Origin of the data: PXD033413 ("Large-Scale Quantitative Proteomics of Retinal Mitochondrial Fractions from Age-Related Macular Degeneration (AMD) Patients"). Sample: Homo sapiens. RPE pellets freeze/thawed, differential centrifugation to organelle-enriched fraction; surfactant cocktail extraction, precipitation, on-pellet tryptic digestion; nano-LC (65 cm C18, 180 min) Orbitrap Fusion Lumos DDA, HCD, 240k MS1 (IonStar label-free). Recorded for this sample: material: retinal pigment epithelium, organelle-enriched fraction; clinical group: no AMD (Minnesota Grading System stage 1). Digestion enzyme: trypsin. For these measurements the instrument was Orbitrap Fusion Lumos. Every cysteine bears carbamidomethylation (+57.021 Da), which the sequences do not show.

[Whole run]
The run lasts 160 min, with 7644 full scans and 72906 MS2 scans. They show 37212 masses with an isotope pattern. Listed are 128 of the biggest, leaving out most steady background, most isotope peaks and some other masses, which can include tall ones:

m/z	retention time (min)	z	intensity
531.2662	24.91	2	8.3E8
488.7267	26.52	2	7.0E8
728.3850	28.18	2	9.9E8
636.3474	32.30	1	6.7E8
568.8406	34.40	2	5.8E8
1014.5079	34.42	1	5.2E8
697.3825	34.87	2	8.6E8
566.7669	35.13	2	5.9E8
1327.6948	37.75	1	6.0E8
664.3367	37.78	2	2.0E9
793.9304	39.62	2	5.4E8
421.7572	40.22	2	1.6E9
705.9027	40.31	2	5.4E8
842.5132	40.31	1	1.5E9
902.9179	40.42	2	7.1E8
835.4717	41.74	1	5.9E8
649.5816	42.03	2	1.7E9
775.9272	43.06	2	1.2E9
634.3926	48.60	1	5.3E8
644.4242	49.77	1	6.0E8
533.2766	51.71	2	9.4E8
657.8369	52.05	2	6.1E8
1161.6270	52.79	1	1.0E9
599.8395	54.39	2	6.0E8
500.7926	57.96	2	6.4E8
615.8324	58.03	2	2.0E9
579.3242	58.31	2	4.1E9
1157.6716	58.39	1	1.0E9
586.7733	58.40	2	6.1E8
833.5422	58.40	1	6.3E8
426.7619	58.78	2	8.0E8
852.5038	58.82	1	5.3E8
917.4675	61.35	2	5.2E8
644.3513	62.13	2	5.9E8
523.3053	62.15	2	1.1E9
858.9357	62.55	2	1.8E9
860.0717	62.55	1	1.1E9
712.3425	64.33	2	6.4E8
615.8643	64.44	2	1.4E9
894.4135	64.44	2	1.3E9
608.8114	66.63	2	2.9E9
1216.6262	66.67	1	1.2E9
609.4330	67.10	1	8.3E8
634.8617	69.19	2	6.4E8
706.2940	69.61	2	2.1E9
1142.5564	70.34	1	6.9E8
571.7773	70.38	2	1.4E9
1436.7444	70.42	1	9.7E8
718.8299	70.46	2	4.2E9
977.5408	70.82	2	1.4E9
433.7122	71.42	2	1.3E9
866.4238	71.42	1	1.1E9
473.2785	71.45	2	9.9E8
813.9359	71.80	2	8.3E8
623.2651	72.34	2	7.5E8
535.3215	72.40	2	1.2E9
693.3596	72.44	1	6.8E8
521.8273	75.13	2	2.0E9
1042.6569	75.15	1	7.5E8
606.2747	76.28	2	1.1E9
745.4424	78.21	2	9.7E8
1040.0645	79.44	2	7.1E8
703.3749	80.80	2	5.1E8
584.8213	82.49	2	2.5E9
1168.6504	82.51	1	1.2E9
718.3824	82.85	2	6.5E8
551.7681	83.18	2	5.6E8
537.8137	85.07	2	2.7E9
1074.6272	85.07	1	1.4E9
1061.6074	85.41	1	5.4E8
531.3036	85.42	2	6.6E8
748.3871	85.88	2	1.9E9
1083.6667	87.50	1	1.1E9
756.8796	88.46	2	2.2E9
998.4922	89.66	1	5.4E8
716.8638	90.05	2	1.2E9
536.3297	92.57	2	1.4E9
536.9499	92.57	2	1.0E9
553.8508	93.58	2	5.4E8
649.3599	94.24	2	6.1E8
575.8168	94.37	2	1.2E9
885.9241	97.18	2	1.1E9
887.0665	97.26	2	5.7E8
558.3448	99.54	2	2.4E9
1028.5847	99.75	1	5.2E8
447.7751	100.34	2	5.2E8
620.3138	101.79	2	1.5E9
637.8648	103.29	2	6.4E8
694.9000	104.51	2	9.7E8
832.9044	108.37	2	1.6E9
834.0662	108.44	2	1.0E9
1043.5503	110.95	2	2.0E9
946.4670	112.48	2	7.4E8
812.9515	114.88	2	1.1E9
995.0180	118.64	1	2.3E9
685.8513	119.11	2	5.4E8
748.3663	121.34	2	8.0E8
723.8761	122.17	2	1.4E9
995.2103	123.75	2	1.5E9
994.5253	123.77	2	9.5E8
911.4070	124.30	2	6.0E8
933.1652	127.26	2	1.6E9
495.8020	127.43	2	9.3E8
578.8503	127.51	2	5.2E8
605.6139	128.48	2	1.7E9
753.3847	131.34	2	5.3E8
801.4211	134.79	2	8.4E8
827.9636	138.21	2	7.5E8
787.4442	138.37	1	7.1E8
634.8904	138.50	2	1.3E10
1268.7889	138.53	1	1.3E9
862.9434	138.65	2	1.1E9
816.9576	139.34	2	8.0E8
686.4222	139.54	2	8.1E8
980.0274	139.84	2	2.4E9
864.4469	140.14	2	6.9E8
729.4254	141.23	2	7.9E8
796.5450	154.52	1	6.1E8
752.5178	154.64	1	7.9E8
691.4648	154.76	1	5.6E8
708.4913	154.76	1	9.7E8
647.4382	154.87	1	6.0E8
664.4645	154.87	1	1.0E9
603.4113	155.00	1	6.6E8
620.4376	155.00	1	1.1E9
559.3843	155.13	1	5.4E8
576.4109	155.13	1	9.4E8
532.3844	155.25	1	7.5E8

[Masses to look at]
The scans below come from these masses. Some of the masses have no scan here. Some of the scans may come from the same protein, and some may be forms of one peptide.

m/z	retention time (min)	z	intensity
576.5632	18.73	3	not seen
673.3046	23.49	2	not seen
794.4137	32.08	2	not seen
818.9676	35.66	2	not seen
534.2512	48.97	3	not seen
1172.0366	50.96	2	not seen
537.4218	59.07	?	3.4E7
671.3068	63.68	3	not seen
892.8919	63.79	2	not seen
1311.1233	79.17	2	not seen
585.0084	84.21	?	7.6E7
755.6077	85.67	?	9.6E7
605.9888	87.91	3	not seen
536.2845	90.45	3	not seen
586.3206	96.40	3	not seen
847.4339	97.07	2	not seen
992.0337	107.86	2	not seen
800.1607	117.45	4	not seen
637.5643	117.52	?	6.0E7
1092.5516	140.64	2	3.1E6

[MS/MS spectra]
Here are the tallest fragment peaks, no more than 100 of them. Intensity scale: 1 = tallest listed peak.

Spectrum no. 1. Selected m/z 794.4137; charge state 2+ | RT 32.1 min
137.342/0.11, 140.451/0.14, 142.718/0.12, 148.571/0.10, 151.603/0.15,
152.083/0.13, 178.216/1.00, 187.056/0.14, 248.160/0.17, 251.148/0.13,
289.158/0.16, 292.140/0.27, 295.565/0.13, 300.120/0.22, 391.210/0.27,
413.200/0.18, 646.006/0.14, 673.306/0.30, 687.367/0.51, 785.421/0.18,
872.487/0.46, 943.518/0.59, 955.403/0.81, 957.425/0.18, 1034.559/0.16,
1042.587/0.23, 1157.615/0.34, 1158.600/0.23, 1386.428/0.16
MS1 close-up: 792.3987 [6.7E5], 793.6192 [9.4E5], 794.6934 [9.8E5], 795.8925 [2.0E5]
Likeliest peptide: ETSIDVAGKPNEVTK
How sure: strong
Runners-up: n/a
Peaks accounted for:
mz,ion
248.160,y2
300.120,b3-H2O
413.200,b4-H2O
687.367,y6
872.487,y8
943.518,y9
1042.587,y10
1157.615,y11

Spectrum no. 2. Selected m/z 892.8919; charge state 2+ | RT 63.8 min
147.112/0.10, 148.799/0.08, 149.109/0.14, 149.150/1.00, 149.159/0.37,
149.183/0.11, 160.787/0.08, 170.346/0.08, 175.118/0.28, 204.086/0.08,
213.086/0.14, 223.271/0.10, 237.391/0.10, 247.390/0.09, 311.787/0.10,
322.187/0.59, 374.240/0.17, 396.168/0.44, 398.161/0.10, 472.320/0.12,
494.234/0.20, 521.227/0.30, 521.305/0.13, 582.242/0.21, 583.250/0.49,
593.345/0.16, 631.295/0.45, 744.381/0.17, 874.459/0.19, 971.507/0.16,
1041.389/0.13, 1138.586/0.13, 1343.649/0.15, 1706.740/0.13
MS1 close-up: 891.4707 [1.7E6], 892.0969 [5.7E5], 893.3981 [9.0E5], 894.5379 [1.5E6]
Likeliest peptide: PDNDNEENLIHGDFR
How sure: very strong
Runners-up: n/a
Peaks accounted for:
mz,ion
175.118,y1
213.086,b2
322.187,y2
494.234,y4
631.295,y5
744.381,y6
971.507,y8
1343.649,y11

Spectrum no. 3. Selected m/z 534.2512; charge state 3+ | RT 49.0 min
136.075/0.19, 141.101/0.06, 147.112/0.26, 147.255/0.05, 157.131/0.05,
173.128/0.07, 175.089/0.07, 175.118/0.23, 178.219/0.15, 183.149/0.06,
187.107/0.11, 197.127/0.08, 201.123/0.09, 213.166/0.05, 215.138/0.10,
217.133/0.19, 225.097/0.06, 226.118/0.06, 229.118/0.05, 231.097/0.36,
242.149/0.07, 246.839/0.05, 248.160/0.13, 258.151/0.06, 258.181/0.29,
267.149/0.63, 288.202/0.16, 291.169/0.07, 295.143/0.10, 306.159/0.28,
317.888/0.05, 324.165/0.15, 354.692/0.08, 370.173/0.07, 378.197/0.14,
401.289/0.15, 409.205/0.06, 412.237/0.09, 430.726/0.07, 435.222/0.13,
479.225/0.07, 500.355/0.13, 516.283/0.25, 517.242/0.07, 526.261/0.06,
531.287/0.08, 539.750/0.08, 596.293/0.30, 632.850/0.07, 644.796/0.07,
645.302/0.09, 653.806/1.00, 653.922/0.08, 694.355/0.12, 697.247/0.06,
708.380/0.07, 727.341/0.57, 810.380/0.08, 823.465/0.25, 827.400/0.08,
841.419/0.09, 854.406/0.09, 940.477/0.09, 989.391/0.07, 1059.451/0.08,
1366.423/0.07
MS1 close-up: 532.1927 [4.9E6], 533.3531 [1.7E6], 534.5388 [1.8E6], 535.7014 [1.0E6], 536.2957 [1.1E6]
Likeliest peptide: FFDLERENACATK
How sure: very strong
Runners-up: n/a
Peaks accounted for:
mz,ion
147.112,y1
248.160,y2
267.149,a2
295.143,b2
479.225,y4
517.242,b8-H2O(2+)
539.750,y9(2+)
596.293,y10(2+)
644.796,y11-H2O(2+)
645.302,y11-H2O(2+) M+1
653.806,y11(2+)
727.341,y12(2+)

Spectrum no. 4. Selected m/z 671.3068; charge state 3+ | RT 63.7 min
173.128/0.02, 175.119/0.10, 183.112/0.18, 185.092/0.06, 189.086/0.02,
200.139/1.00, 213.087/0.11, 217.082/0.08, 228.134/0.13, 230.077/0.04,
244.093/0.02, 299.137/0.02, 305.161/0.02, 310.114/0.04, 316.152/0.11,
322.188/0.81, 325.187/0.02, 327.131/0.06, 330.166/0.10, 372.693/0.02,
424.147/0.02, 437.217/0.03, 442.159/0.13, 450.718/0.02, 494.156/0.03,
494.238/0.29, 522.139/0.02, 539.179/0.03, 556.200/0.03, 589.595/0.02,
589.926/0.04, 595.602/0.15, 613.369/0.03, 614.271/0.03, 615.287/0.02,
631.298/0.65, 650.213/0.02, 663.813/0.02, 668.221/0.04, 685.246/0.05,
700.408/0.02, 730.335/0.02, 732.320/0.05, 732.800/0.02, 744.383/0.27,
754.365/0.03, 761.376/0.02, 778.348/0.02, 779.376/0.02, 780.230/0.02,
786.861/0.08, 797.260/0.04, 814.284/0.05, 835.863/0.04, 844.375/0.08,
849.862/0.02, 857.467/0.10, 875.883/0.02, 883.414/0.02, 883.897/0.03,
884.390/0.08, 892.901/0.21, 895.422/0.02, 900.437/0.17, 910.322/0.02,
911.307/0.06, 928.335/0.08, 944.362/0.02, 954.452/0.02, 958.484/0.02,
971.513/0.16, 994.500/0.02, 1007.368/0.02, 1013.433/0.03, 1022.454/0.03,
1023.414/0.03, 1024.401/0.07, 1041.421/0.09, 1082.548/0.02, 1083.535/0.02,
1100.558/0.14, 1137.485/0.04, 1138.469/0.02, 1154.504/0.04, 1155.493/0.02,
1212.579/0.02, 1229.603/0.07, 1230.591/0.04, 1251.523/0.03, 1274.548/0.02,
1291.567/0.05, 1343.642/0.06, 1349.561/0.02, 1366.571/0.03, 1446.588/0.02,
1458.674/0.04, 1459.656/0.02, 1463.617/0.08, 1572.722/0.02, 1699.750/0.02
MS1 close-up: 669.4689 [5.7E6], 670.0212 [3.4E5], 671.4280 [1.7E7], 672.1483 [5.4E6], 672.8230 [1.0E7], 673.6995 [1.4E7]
Against scan 2, the neutral mass is about 227.13 Da heavier. The peaks in common include scan 2's y1, y2, y4, y5, y6, y8 and y11.
Likeliest peptide: NLPDNDNEENLIHGDFR
How sure: very strong
Runners-up: n/a
Peaks accounted for:
mz,ion
175.119,y1
185.092,int. PD-CO
200.139,a2
213.087,int. PD
228.134,b2
230.077,int. DN
244.093,int. NE
305.161,y2-NH3
310.114,int. HGD
316.152,y5(2+)
322.188,y2
325.187,b3
327.131,int. PDN
372.693,y6(2+)
437.217,y3
442.159,int. PDND
494.238,y4
556.200,int. PDNDN
595.602,y15(3+)
614.271,y5-NH3
631.298,y5
663.813,y11-NH3(2+)
685.246,int. PDNDNE
744.383,y6
778.348,y13-NH3(2+)
786.861,y13(2+)
835.863,y14-NH3(2+)
844.375,y14(2+)
857.467,y7
883.897,y15-H2O(2+)
884.390,y15-NH3(2+)
892.901,y15(2+)
971.513,y8
1023.414,b9-H2O
1024.401,b9-NH3
1041.421,b9
1082.548,y9-H2O
1083.535,y9-NH3
1100.558,y9
1212.579,y10-NH3
1229.603,y10
1251.523,b11-NH3
1343.642,y11
1458.674,y12
1572.722,y13

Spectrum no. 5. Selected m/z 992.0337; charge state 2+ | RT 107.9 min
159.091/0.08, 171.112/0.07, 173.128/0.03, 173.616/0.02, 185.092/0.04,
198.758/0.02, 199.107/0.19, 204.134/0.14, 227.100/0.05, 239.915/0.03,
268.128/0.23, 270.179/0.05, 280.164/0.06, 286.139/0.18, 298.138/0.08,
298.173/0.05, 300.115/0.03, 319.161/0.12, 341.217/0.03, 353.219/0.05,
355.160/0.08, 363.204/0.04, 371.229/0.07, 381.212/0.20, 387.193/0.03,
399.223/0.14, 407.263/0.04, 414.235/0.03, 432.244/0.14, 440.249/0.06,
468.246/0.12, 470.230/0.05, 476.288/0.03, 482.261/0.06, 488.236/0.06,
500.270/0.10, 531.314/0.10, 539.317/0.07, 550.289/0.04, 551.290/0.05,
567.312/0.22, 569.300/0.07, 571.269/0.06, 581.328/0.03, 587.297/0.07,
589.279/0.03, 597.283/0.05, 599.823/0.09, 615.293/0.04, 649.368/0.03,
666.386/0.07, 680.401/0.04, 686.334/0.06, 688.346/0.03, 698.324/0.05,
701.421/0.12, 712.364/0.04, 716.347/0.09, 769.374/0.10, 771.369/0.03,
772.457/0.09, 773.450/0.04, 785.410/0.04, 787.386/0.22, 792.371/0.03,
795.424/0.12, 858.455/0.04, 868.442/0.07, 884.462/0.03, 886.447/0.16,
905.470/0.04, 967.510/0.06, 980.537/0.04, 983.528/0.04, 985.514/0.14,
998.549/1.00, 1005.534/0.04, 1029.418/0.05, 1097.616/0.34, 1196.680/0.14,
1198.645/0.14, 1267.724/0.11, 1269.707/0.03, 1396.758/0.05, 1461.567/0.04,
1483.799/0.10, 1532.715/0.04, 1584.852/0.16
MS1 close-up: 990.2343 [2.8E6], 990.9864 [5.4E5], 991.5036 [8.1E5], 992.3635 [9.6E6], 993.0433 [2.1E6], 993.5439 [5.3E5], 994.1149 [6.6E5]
Likeliest peptide: TPSITSEAVVPEAGLVIDGK
How sure: very strong
Runners-up: n/a
Peaks accounted for:
mz,ion
171.112,a2
185.092,int. PS
199.107,b2
204.134,y2
227.100,int. PE
268.128,b3-H2O
270.179,int. AVV
280.164,int. PSI-H2O
286.139,b3
298.138,int. PEA
298.173,int. PSI
319.161,y3
341.217,int. AGLV
355.160,int. PEAG
371.229,a4
381.212,b4-H2O
399.223,b4
414.235,y4-H2O
432.244,y4
468.246,int. PEAGL
482.261,b5-H2O
500.270,b5
531.314,y5
567.312,int. PEAGLV
569.300,b6-H2O
587.297,b6
615.293,int. PSITSE
688.346,a7
698.324,b7-H2O
701.421,y7
716.347,b7
769.374,b8-H2O
772.457,y8
787.386,b8
858.455,a9
868.442,b9-H2O
884.462,y9-NH3
886.447,b9
967.510,b10-H2O
980.537,y10-H2O
983.528,p-NH3(2+)
985.514,b10
998.549,y10
1097.616,y11
1196.680,y12
1267.724,y13
1396.758,y14
1483.799,y15
1584.852,y16

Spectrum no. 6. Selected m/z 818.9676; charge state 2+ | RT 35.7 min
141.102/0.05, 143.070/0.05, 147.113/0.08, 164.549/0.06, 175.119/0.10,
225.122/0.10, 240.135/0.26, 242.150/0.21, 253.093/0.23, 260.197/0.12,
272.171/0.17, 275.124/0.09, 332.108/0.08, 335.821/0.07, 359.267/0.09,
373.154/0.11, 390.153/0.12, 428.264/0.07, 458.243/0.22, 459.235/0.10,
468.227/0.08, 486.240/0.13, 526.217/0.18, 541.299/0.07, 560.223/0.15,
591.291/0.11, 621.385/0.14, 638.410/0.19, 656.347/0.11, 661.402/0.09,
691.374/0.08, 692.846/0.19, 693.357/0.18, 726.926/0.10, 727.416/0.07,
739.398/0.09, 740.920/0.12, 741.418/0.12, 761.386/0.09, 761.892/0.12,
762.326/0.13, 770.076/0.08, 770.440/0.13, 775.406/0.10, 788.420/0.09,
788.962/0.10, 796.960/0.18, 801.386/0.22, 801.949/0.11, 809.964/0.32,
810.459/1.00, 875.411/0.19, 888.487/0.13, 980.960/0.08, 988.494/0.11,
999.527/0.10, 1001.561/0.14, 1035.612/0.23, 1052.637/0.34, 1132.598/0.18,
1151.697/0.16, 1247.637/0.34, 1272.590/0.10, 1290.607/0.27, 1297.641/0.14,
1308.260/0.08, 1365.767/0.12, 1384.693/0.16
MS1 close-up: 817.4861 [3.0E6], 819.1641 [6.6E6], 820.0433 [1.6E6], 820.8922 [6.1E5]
Likeliest peptide: PSMGLVANTKPIRPR
How sure: very strong
Runners-up: n/a
Peaks accounted for:
mz,ion
175.119,y1
272.171,y2
373.154,b4
458.243,a5
468.227,b5-H2O
486.240,b5
621.385,y5-NH3
638.410,y5
656.347,b7
661.402,y12(2+)
726.926,y13(2+)
770.440,y14(2+)
809.964,p-H2O(2+)
810.459,p-NH3(2+)
999.527,b10
1035.612,y9-NH3
1052.637,y9
1151.697,y10
1365.767,b13

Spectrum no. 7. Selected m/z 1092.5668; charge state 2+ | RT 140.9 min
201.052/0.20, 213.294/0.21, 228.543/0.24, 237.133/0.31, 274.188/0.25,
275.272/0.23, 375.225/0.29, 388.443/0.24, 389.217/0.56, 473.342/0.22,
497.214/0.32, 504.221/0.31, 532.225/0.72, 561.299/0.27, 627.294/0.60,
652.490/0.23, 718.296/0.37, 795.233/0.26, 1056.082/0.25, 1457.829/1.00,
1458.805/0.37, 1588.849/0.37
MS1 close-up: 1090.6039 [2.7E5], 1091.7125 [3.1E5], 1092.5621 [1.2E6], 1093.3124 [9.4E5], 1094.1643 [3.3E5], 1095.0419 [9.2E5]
Likeliest peptide: VHMEVMPLFAGYLPLPDVR
How sure: strong
Runners-up: n/a
Peaks accounted for:
mz,ion
237.133,b2
274.188,y2
389.217,y3
497.214,b4
1457.829,y13
1588.849,y14

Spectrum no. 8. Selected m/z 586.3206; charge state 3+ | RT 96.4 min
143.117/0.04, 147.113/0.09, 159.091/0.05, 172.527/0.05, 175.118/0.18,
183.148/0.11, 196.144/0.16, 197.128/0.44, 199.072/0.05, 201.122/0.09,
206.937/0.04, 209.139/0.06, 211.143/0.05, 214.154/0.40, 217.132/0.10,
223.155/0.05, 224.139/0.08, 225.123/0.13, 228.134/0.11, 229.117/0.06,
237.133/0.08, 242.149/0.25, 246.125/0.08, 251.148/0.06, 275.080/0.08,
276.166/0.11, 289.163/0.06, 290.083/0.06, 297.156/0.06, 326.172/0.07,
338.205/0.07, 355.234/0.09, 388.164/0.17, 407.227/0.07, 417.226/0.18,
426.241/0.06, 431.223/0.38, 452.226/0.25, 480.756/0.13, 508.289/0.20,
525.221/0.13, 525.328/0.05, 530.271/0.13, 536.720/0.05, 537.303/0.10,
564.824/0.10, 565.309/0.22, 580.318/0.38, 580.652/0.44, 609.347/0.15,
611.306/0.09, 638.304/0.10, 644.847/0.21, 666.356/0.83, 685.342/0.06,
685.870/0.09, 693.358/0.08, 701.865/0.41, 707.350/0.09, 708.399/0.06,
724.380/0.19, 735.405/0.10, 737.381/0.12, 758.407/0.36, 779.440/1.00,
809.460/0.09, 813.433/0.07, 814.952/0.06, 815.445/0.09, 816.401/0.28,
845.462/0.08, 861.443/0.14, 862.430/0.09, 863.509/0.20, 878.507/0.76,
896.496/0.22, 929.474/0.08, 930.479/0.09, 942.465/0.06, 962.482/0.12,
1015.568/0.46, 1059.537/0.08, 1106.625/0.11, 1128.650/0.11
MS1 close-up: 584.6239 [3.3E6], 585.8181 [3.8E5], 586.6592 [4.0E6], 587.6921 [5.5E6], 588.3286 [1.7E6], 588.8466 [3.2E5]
Likeliest peptide: QLLNCLHVITLYNR
How sure: very strong
Runners-up: n/a
Peaks accounted for:
mz,ion
175.118,y1
209.139,int. HV-CO
214.154,a2
223.155,int. LH-CO
224.139,b2-H2O
225.123,b2-NH3
228.134,int. LN
237.133,int. HV
242.149,b2
251.148,int. LH
275.080,int. NC
289.163,y2
338.205,b3-NH3
355.234,b3
388.164,int. LNC
431.223,b7-H2O(2+)
452.226,y3
480.756,b8-H2O(2+)
508.289,y8(2+)
525.221,int. NCLH
537.303,b9-H2O(2+)
564.824,y9(2+)
565.309,y4
580.318,p-H2O(3+)
580.652,p-NH3(3+)
644.847,y10(2+)
666.356,y5
693.358,y11-NH3(2+)
701.865,y11(2+)
724.380,b6-H2O
758.407,y12(2+)
779.440,y6
814.952,y13(2+)
861.443,b7-H2O
862.430,b7-NH3
878.507,y7
1015.568,y8
1128.650,y9

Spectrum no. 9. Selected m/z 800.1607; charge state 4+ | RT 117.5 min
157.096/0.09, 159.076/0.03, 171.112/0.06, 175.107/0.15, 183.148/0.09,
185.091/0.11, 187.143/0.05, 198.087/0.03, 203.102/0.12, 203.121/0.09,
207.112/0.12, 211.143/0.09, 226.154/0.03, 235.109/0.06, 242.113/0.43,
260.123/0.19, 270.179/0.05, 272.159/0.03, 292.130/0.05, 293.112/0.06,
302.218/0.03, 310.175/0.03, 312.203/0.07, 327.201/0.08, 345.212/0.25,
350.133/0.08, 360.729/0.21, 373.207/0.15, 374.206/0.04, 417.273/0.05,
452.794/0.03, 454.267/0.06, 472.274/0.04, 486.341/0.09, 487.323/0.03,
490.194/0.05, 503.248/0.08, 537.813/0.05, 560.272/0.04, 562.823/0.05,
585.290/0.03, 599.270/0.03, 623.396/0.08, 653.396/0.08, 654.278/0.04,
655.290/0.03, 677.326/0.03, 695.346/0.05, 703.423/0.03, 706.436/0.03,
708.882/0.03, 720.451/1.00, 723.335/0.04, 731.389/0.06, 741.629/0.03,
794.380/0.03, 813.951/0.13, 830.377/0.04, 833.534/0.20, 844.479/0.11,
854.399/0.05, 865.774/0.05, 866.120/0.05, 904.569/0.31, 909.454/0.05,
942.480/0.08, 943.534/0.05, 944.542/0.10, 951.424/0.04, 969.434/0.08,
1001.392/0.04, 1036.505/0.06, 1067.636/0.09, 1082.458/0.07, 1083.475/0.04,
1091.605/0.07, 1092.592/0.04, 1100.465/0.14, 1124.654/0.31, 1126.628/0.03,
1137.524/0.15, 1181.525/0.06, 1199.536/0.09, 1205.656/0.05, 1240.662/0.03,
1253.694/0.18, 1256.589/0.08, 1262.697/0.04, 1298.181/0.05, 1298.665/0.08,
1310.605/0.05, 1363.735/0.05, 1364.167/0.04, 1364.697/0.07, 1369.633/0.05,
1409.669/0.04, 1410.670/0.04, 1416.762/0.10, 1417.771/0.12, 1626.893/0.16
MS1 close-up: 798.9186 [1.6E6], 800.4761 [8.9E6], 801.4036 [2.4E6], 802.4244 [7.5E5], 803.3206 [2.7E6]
Likeliest peptide: TTGIVMDSGDGVTHTVPIYEGYALPHAILR(+14.02)
How sure: strong
Runners-up: n/a
Peaks accounted for:
mz,ion
157.096,int. GV
159.076,int. TG
171.112,int. GI
175.107,a2
183.148,int. PI-CO
185.091,b2-H2O
203.102,b2
207.112,int. YA-CO
211.143,int. PI
235.109,int. YA
242.113,b3-H2O
260.123,b3
270.179,int. GIV
272.159,int. TGI
292.130,int. GYA
293.112,int. YE
302.218,y2
312.203,y5(2+)
345.212,a4
350.133,int. YEG
360.729,y6(2+)
373.207,b4
374.206,int. PIY
417.273,y7(2+)
452.794,y8(2+)
454.267,b5-H2O
472.274,b5
486.341,y4
503.248,int. PIYE
560.272,int. PIYEG
562.823,y10(2+)
623.396,y5
703.423,y6-NH3
708.882,y12(2+)
720.451,y6
723.335,int. PIYEGY
813.951,y14(2+)
833.534,y7
865.774,y24(3+)
904.569,y8
909.454,y25(3+)
942.480,y26(3+)
1067.636,y9
1124.654,y10
1240.662,y23(2+)
1253.694,y11
1416.762,y12
1417.771,y12 M+1
1626.893,y14

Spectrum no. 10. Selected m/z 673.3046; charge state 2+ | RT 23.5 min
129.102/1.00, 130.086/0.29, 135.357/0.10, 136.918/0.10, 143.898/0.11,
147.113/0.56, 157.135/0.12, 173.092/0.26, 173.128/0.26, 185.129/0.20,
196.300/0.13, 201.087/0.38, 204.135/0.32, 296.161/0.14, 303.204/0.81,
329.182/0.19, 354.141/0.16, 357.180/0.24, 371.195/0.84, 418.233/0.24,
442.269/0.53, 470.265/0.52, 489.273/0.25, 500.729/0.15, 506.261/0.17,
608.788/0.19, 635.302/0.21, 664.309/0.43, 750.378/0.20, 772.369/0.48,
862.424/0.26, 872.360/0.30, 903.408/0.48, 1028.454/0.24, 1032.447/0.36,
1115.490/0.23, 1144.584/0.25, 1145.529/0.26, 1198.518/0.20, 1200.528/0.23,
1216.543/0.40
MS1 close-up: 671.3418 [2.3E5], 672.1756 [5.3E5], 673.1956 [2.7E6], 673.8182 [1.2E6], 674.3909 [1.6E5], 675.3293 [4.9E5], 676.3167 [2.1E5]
Likeliest peptide: EAIEMHENGSTK
How sure: very strong
Runners-up: n/a
Peaks accounted for:
mz,ion
129.102,y1-H2O
130.086,y1-NH3
147.113,y1
173.092,a2
201.087,b2
296.161,b3-H2O
506.261,y5
608.788,y11(2+)
635.302,y6
664.309,p-H2O(2+)
772.369,y7
903.408,y8
1032.447,y9
1145.529,y10
1216.543,y11

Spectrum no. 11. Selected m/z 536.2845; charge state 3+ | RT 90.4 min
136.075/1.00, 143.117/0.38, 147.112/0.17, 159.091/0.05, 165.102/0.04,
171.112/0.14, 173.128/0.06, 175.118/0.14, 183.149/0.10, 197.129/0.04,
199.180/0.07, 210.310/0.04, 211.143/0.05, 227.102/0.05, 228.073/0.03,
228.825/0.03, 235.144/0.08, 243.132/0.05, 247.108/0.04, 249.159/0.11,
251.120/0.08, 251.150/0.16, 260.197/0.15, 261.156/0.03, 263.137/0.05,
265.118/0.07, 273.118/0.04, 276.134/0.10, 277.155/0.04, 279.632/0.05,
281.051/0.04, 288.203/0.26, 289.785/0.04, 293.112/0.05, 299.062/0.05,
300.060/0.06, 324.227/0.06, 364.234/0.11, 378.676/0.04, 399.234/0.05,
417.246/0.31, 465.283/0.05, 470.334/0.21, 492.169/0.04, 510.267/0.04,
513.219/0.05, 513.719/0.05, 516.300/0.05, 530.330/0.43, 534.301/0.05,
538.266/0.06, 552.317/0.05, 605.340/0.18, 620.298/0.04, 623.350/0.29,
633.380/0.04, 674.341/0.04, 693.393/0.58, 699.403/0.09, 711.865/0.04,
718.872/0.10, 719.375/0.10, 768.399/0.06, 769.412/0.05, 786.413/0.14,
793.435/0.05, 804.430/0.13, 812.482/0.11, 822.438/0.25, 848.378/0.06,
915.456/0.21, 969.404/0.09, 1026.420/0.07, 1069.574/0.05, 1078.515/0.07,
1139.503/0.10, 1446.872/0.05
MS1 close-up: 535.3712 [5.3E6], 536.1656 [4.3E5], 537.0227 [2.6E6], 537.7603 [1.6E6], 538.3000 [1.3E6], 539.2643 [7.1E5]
Likeliest peptide: no reliable match

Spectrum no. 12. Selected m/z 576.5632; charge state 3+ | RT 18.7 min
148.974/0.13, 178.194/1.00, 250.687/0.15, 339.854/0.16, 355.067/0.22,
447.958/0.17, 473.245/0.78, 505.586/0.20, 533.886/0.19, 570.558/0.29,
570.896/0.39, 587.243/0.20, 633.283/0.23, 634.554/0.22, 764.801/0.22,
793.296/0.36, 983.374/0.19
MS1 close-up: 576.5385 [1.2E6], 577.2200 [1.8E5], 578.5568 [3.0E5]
Likeliest peptide: EACGHVSGHCCPGGSR
How sure: strong
Runners-up: n/a
Peaks accounted for:
mz,ion
473.245,y5
570.558,p-H2O(3+)
570.896,p-NH3(3+)
587.243,y11(2+)
633.283,y6
793.296,y7

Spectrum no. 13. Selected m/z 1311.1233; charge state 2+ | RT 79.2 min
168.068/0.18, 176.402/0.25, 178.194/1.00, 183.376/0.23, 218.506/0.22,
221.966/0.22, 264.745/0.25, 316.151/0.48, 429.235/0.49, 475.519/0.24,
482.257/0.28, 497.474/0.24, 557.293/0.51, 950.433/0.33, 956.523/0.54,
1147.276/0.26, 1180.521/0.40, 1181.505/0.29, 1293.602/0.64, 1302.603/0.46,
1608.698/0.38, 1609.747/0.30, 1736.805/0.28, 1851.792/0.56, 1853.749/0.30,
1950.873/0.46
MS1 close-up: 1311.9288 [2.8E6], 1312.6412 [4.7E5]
Likeliest peptide: LSDLLEVDKDEALTESDEHFSTK
How sure: strong
Runners-up: n/a
Peaks accounted for:
mz,ion
316.151,b3
429.235,b4
482.257,y4
950.433,y8
1180.521,y10
1293.602,y11
1302.603,p-NH3(2+)
1608.698,y14
1736.805,y15
1851.792,y16
1950.873,y17

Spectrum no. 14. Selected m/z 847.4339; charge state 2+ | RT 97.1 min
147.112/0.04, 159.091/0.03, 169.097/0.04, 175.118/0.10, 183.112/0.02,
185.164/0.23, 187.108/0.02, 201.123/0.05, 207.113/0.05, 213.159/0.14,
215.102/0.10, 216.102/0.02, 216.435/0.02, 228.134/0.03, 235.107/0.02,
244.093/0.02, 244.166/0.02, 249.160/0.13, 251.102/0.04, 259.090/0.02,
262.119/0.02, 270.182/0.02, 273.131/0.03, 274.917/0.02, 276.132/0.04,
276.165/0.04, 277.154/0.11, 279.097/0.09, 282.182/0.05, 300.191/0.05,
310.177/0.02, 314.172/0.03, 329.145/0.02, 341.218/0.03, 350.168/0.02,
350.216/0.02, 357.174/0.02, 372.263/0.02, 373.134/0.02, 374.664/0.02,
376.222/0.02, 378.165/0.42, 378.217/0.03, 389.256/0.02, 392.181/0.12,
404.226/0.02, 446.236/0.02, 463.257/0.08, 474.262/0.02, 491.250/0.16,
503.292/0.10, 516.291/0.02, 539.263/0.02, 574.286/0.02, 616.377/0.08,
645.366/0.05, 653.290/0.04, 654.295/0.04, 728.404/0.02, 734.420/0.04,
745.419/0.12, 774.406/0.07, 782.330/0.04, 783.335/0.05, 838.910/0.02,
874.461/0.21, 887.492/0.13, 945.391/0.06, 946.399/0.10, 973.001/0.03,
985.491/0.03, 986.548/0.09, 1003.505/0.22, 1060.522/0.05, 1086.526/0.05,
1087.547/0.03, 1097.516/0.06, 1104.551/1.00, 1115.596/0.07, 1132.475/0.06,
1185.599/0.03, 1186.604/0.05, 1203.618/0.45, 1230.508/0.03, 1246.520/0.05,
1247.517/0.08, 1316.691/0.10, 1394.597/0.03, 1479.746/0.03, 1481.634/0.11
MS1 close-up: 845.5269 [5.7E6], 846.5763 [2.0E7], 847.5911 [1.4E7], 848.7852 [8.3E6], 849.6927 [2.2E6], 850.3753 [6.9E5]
Likeliest peptide: VDYLVTEEEINLTR
How sure: very strong
Runners-up: n/a
Peaks accounted for:
mz,ion
175.118,y1
183.112,int. VT-H2O
187.108,a2
201.123,int. VT
215.102,b2
228.134,int. IN
249.160,int. YL-CO
251.102,int. DY-CO
259.090,int. EE
276.165,y2
277.154,int. YL
279.097,int. DY
341.218,int. INL
350.168,a3
357.174,int. EIN
376.222,int. YLV
378.165,b3
392.181,int. DYL
463.257,a4
491.250,b4
503.292,y4
616.377,y5
745.419,y6
874.461,y7
985.491,y8-H2O
1003.505,y8
1104.551,y9
1185.599,y10-H2O
1186.604,y10-NH3
1203.618,y10
Probably mixed in: VLSFNWYEDNNYK [z=2] - y1 147.112, b2 213.159, b3 300.191, y2 310.177, y5 653.290, y6 782.330, y7 945.391

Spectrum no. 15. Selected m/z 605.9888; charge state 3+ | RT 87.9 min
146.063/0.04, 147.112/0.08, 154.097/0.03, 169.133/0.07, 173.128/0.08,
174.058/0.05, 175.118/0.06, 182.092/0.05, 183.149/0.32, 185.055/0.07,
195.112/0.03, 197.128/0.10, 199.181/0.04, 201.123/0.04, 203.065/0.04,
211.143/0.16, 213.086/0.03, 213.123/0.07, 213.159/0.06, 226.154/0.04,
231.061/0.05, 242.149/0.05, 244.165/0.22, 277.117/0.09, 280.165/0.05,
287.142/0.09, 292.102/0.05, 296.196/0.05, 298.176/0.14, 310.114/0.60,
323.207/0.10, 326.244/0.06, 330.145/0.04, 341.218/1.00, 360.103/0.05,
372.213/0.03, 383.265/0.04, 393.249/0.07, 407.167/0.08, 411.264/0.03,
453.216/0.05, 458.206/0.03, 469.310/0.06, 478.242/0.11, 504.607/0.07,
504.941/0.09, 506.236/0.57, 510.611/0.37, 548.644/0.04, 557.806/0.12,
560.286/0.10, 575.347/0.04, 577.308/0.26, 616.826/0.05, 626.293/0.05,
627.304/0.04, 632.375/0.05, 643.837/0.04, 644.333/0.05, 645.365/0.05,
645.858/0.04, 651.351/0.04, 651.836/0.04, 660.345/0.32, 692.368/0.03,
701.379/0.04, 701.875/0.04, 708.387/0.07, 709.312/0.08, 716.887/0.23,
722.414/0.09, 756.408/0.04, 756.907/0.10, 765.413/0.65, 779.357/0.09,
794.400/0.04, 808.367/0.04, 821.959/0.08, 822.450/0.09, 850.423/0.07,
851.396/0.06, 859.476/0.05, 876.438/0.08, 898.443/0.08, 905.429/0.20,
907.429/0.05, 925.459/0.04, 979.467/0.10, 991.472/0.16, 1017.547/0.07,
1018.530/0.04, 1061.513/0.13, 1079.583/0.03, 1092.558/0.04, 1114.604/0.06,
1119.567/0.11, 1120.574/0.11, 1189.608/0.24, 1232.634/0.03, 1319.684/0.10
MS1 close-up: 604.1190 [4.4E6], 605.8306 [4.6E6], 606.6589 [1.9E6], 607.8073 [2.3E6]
Likeliest peptide: (+42.01)-MLPLSIKDDEYKPPK
How sure: very strong
Runners-up: n/a
Peaks accounted for:
mz,ion
146.063,a1
147.112,y1
174.058,b1
226.154,y2-H2O
244.165,y2
280.165,int. PLS-H2O
287.142,b2
298.176,int. PLS
323.207,y3-H2O
341.218,y3
360.103,int. DDE
469.310,y4
510.611,y13(3+)
560.286,y9(2+)
616.826,y10(2+)
632.375,y5
651.836,y11-NH3(2+)
660.345,y11(2+)
716.887,y12(2+)
756.408,y13-H2O(2+)
756.907,y13-NH3(2+)
765.413,y13(2+)
821.959,y14(2+)
876.438,y7
991.472,y8
1119.567,y9
1120.574,y9 M+1
1319.684,y11

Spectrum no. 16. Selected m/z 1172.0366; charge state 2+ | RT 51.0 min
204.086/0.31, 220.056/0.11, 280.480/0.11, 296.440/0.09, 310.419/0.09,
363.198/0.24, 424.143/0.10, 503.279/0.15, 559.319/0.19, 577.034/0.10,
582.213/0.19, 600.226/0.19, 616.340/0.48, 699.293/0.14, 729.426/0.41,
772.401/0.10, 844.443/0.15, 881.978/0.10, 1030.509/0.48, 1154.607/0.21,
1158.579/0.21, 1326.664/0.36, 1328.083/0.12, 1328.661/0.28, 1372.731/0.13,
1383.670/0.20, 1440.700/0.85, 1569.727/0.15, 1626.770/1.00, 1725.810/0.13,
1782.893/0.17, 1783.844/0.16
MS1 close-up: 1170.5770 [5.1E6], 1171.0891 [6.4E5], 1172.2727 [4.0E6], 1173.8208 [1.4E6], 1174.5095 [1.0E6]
Likeliest peptide: EGGSETGVGEGGPAQGEDLGPVSTR
How sure: very strong
Runners-up: n/a
Peaks accounted for:
mz,ion
363.198,y3
559.319,y5
600.226,b7-H2O
616.340,y6
699.293,b8-H2O
729.426,y7
844.443,y8
1030.509,y10
1158.579,y11
1326.664,y13
1383.670,y14
1440.700,y15
1569.727,y16
1626.770,y17
1725.810,y18
1782.893,y19

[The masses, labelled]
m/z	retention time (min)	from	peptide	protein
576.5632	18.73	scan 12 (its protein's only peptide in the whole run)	EACGHVSGHCCPGGSR	PDZD2 (rests on one peptide)
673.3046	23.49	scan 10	EAIEMHENGSTK	HEG1
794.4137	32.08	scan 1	ETSIDVAGKPNEVTK	SLC16A1
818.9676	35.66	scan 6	PSMGLVANTKPIRPR	SLC16A1
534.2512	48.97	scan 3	FFDLERENACATK	PLD5
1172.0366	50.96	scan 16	EGGSETGVGEGGPAQGEDLGPVSTR	SLC26A1
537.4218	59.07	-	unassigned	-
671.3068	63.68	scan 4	NLPDNDNEENLIHGDFR	ACAD11
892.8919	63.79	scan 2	PDNDNEENLIHGDFR	ACAD11
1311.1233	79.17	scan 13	LSDLLEVDKDEALTESDEHFSTK	TRAPPC10
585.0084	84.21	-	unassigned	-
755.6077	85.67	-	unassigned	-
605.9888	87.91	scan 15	(+42.01)-MLPLSIKDDEYKPPK	SLC30A7
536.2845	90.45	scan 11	unassigned	-
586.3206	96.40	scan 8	QLLNCLHVITLYNR	PYGM
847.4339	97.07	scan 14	VDYLVTEEEINLTR	SYNJ2BP
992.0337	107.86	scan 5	TPSITSEAVVPEAGLVIDGK	ATP10B
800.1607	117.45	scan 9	TTGIVMDSGDGVTHTVPIYEGYALPHAILR(+14.02)	ACTB (or a close relative)
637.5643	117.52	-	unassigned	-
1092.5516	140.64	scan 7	VHMEVMPLFAGYLPLPDVR	TRAPPC10

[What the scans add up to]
- Scans 1 and 6: 2 peptides of Monocarboxylate transporter 1 (SLC16A1, P53985). These scans cover residues 314-328 and 465-479 of its 500 residues.
- Scans 2 and 4: 2 peptides of Acyl-CoA dehydrogenase family member 11 (ACAD11, Q709F0). These scans cover residues 208-224 of its 780 residues.
- Scans 7 and 13: 2 peptides of Trafficking protein particle complex subunit 10 (TRAPPC10, P48553). These scans cover residues 1089-1111 and 1145-1163 of its 1259 residues.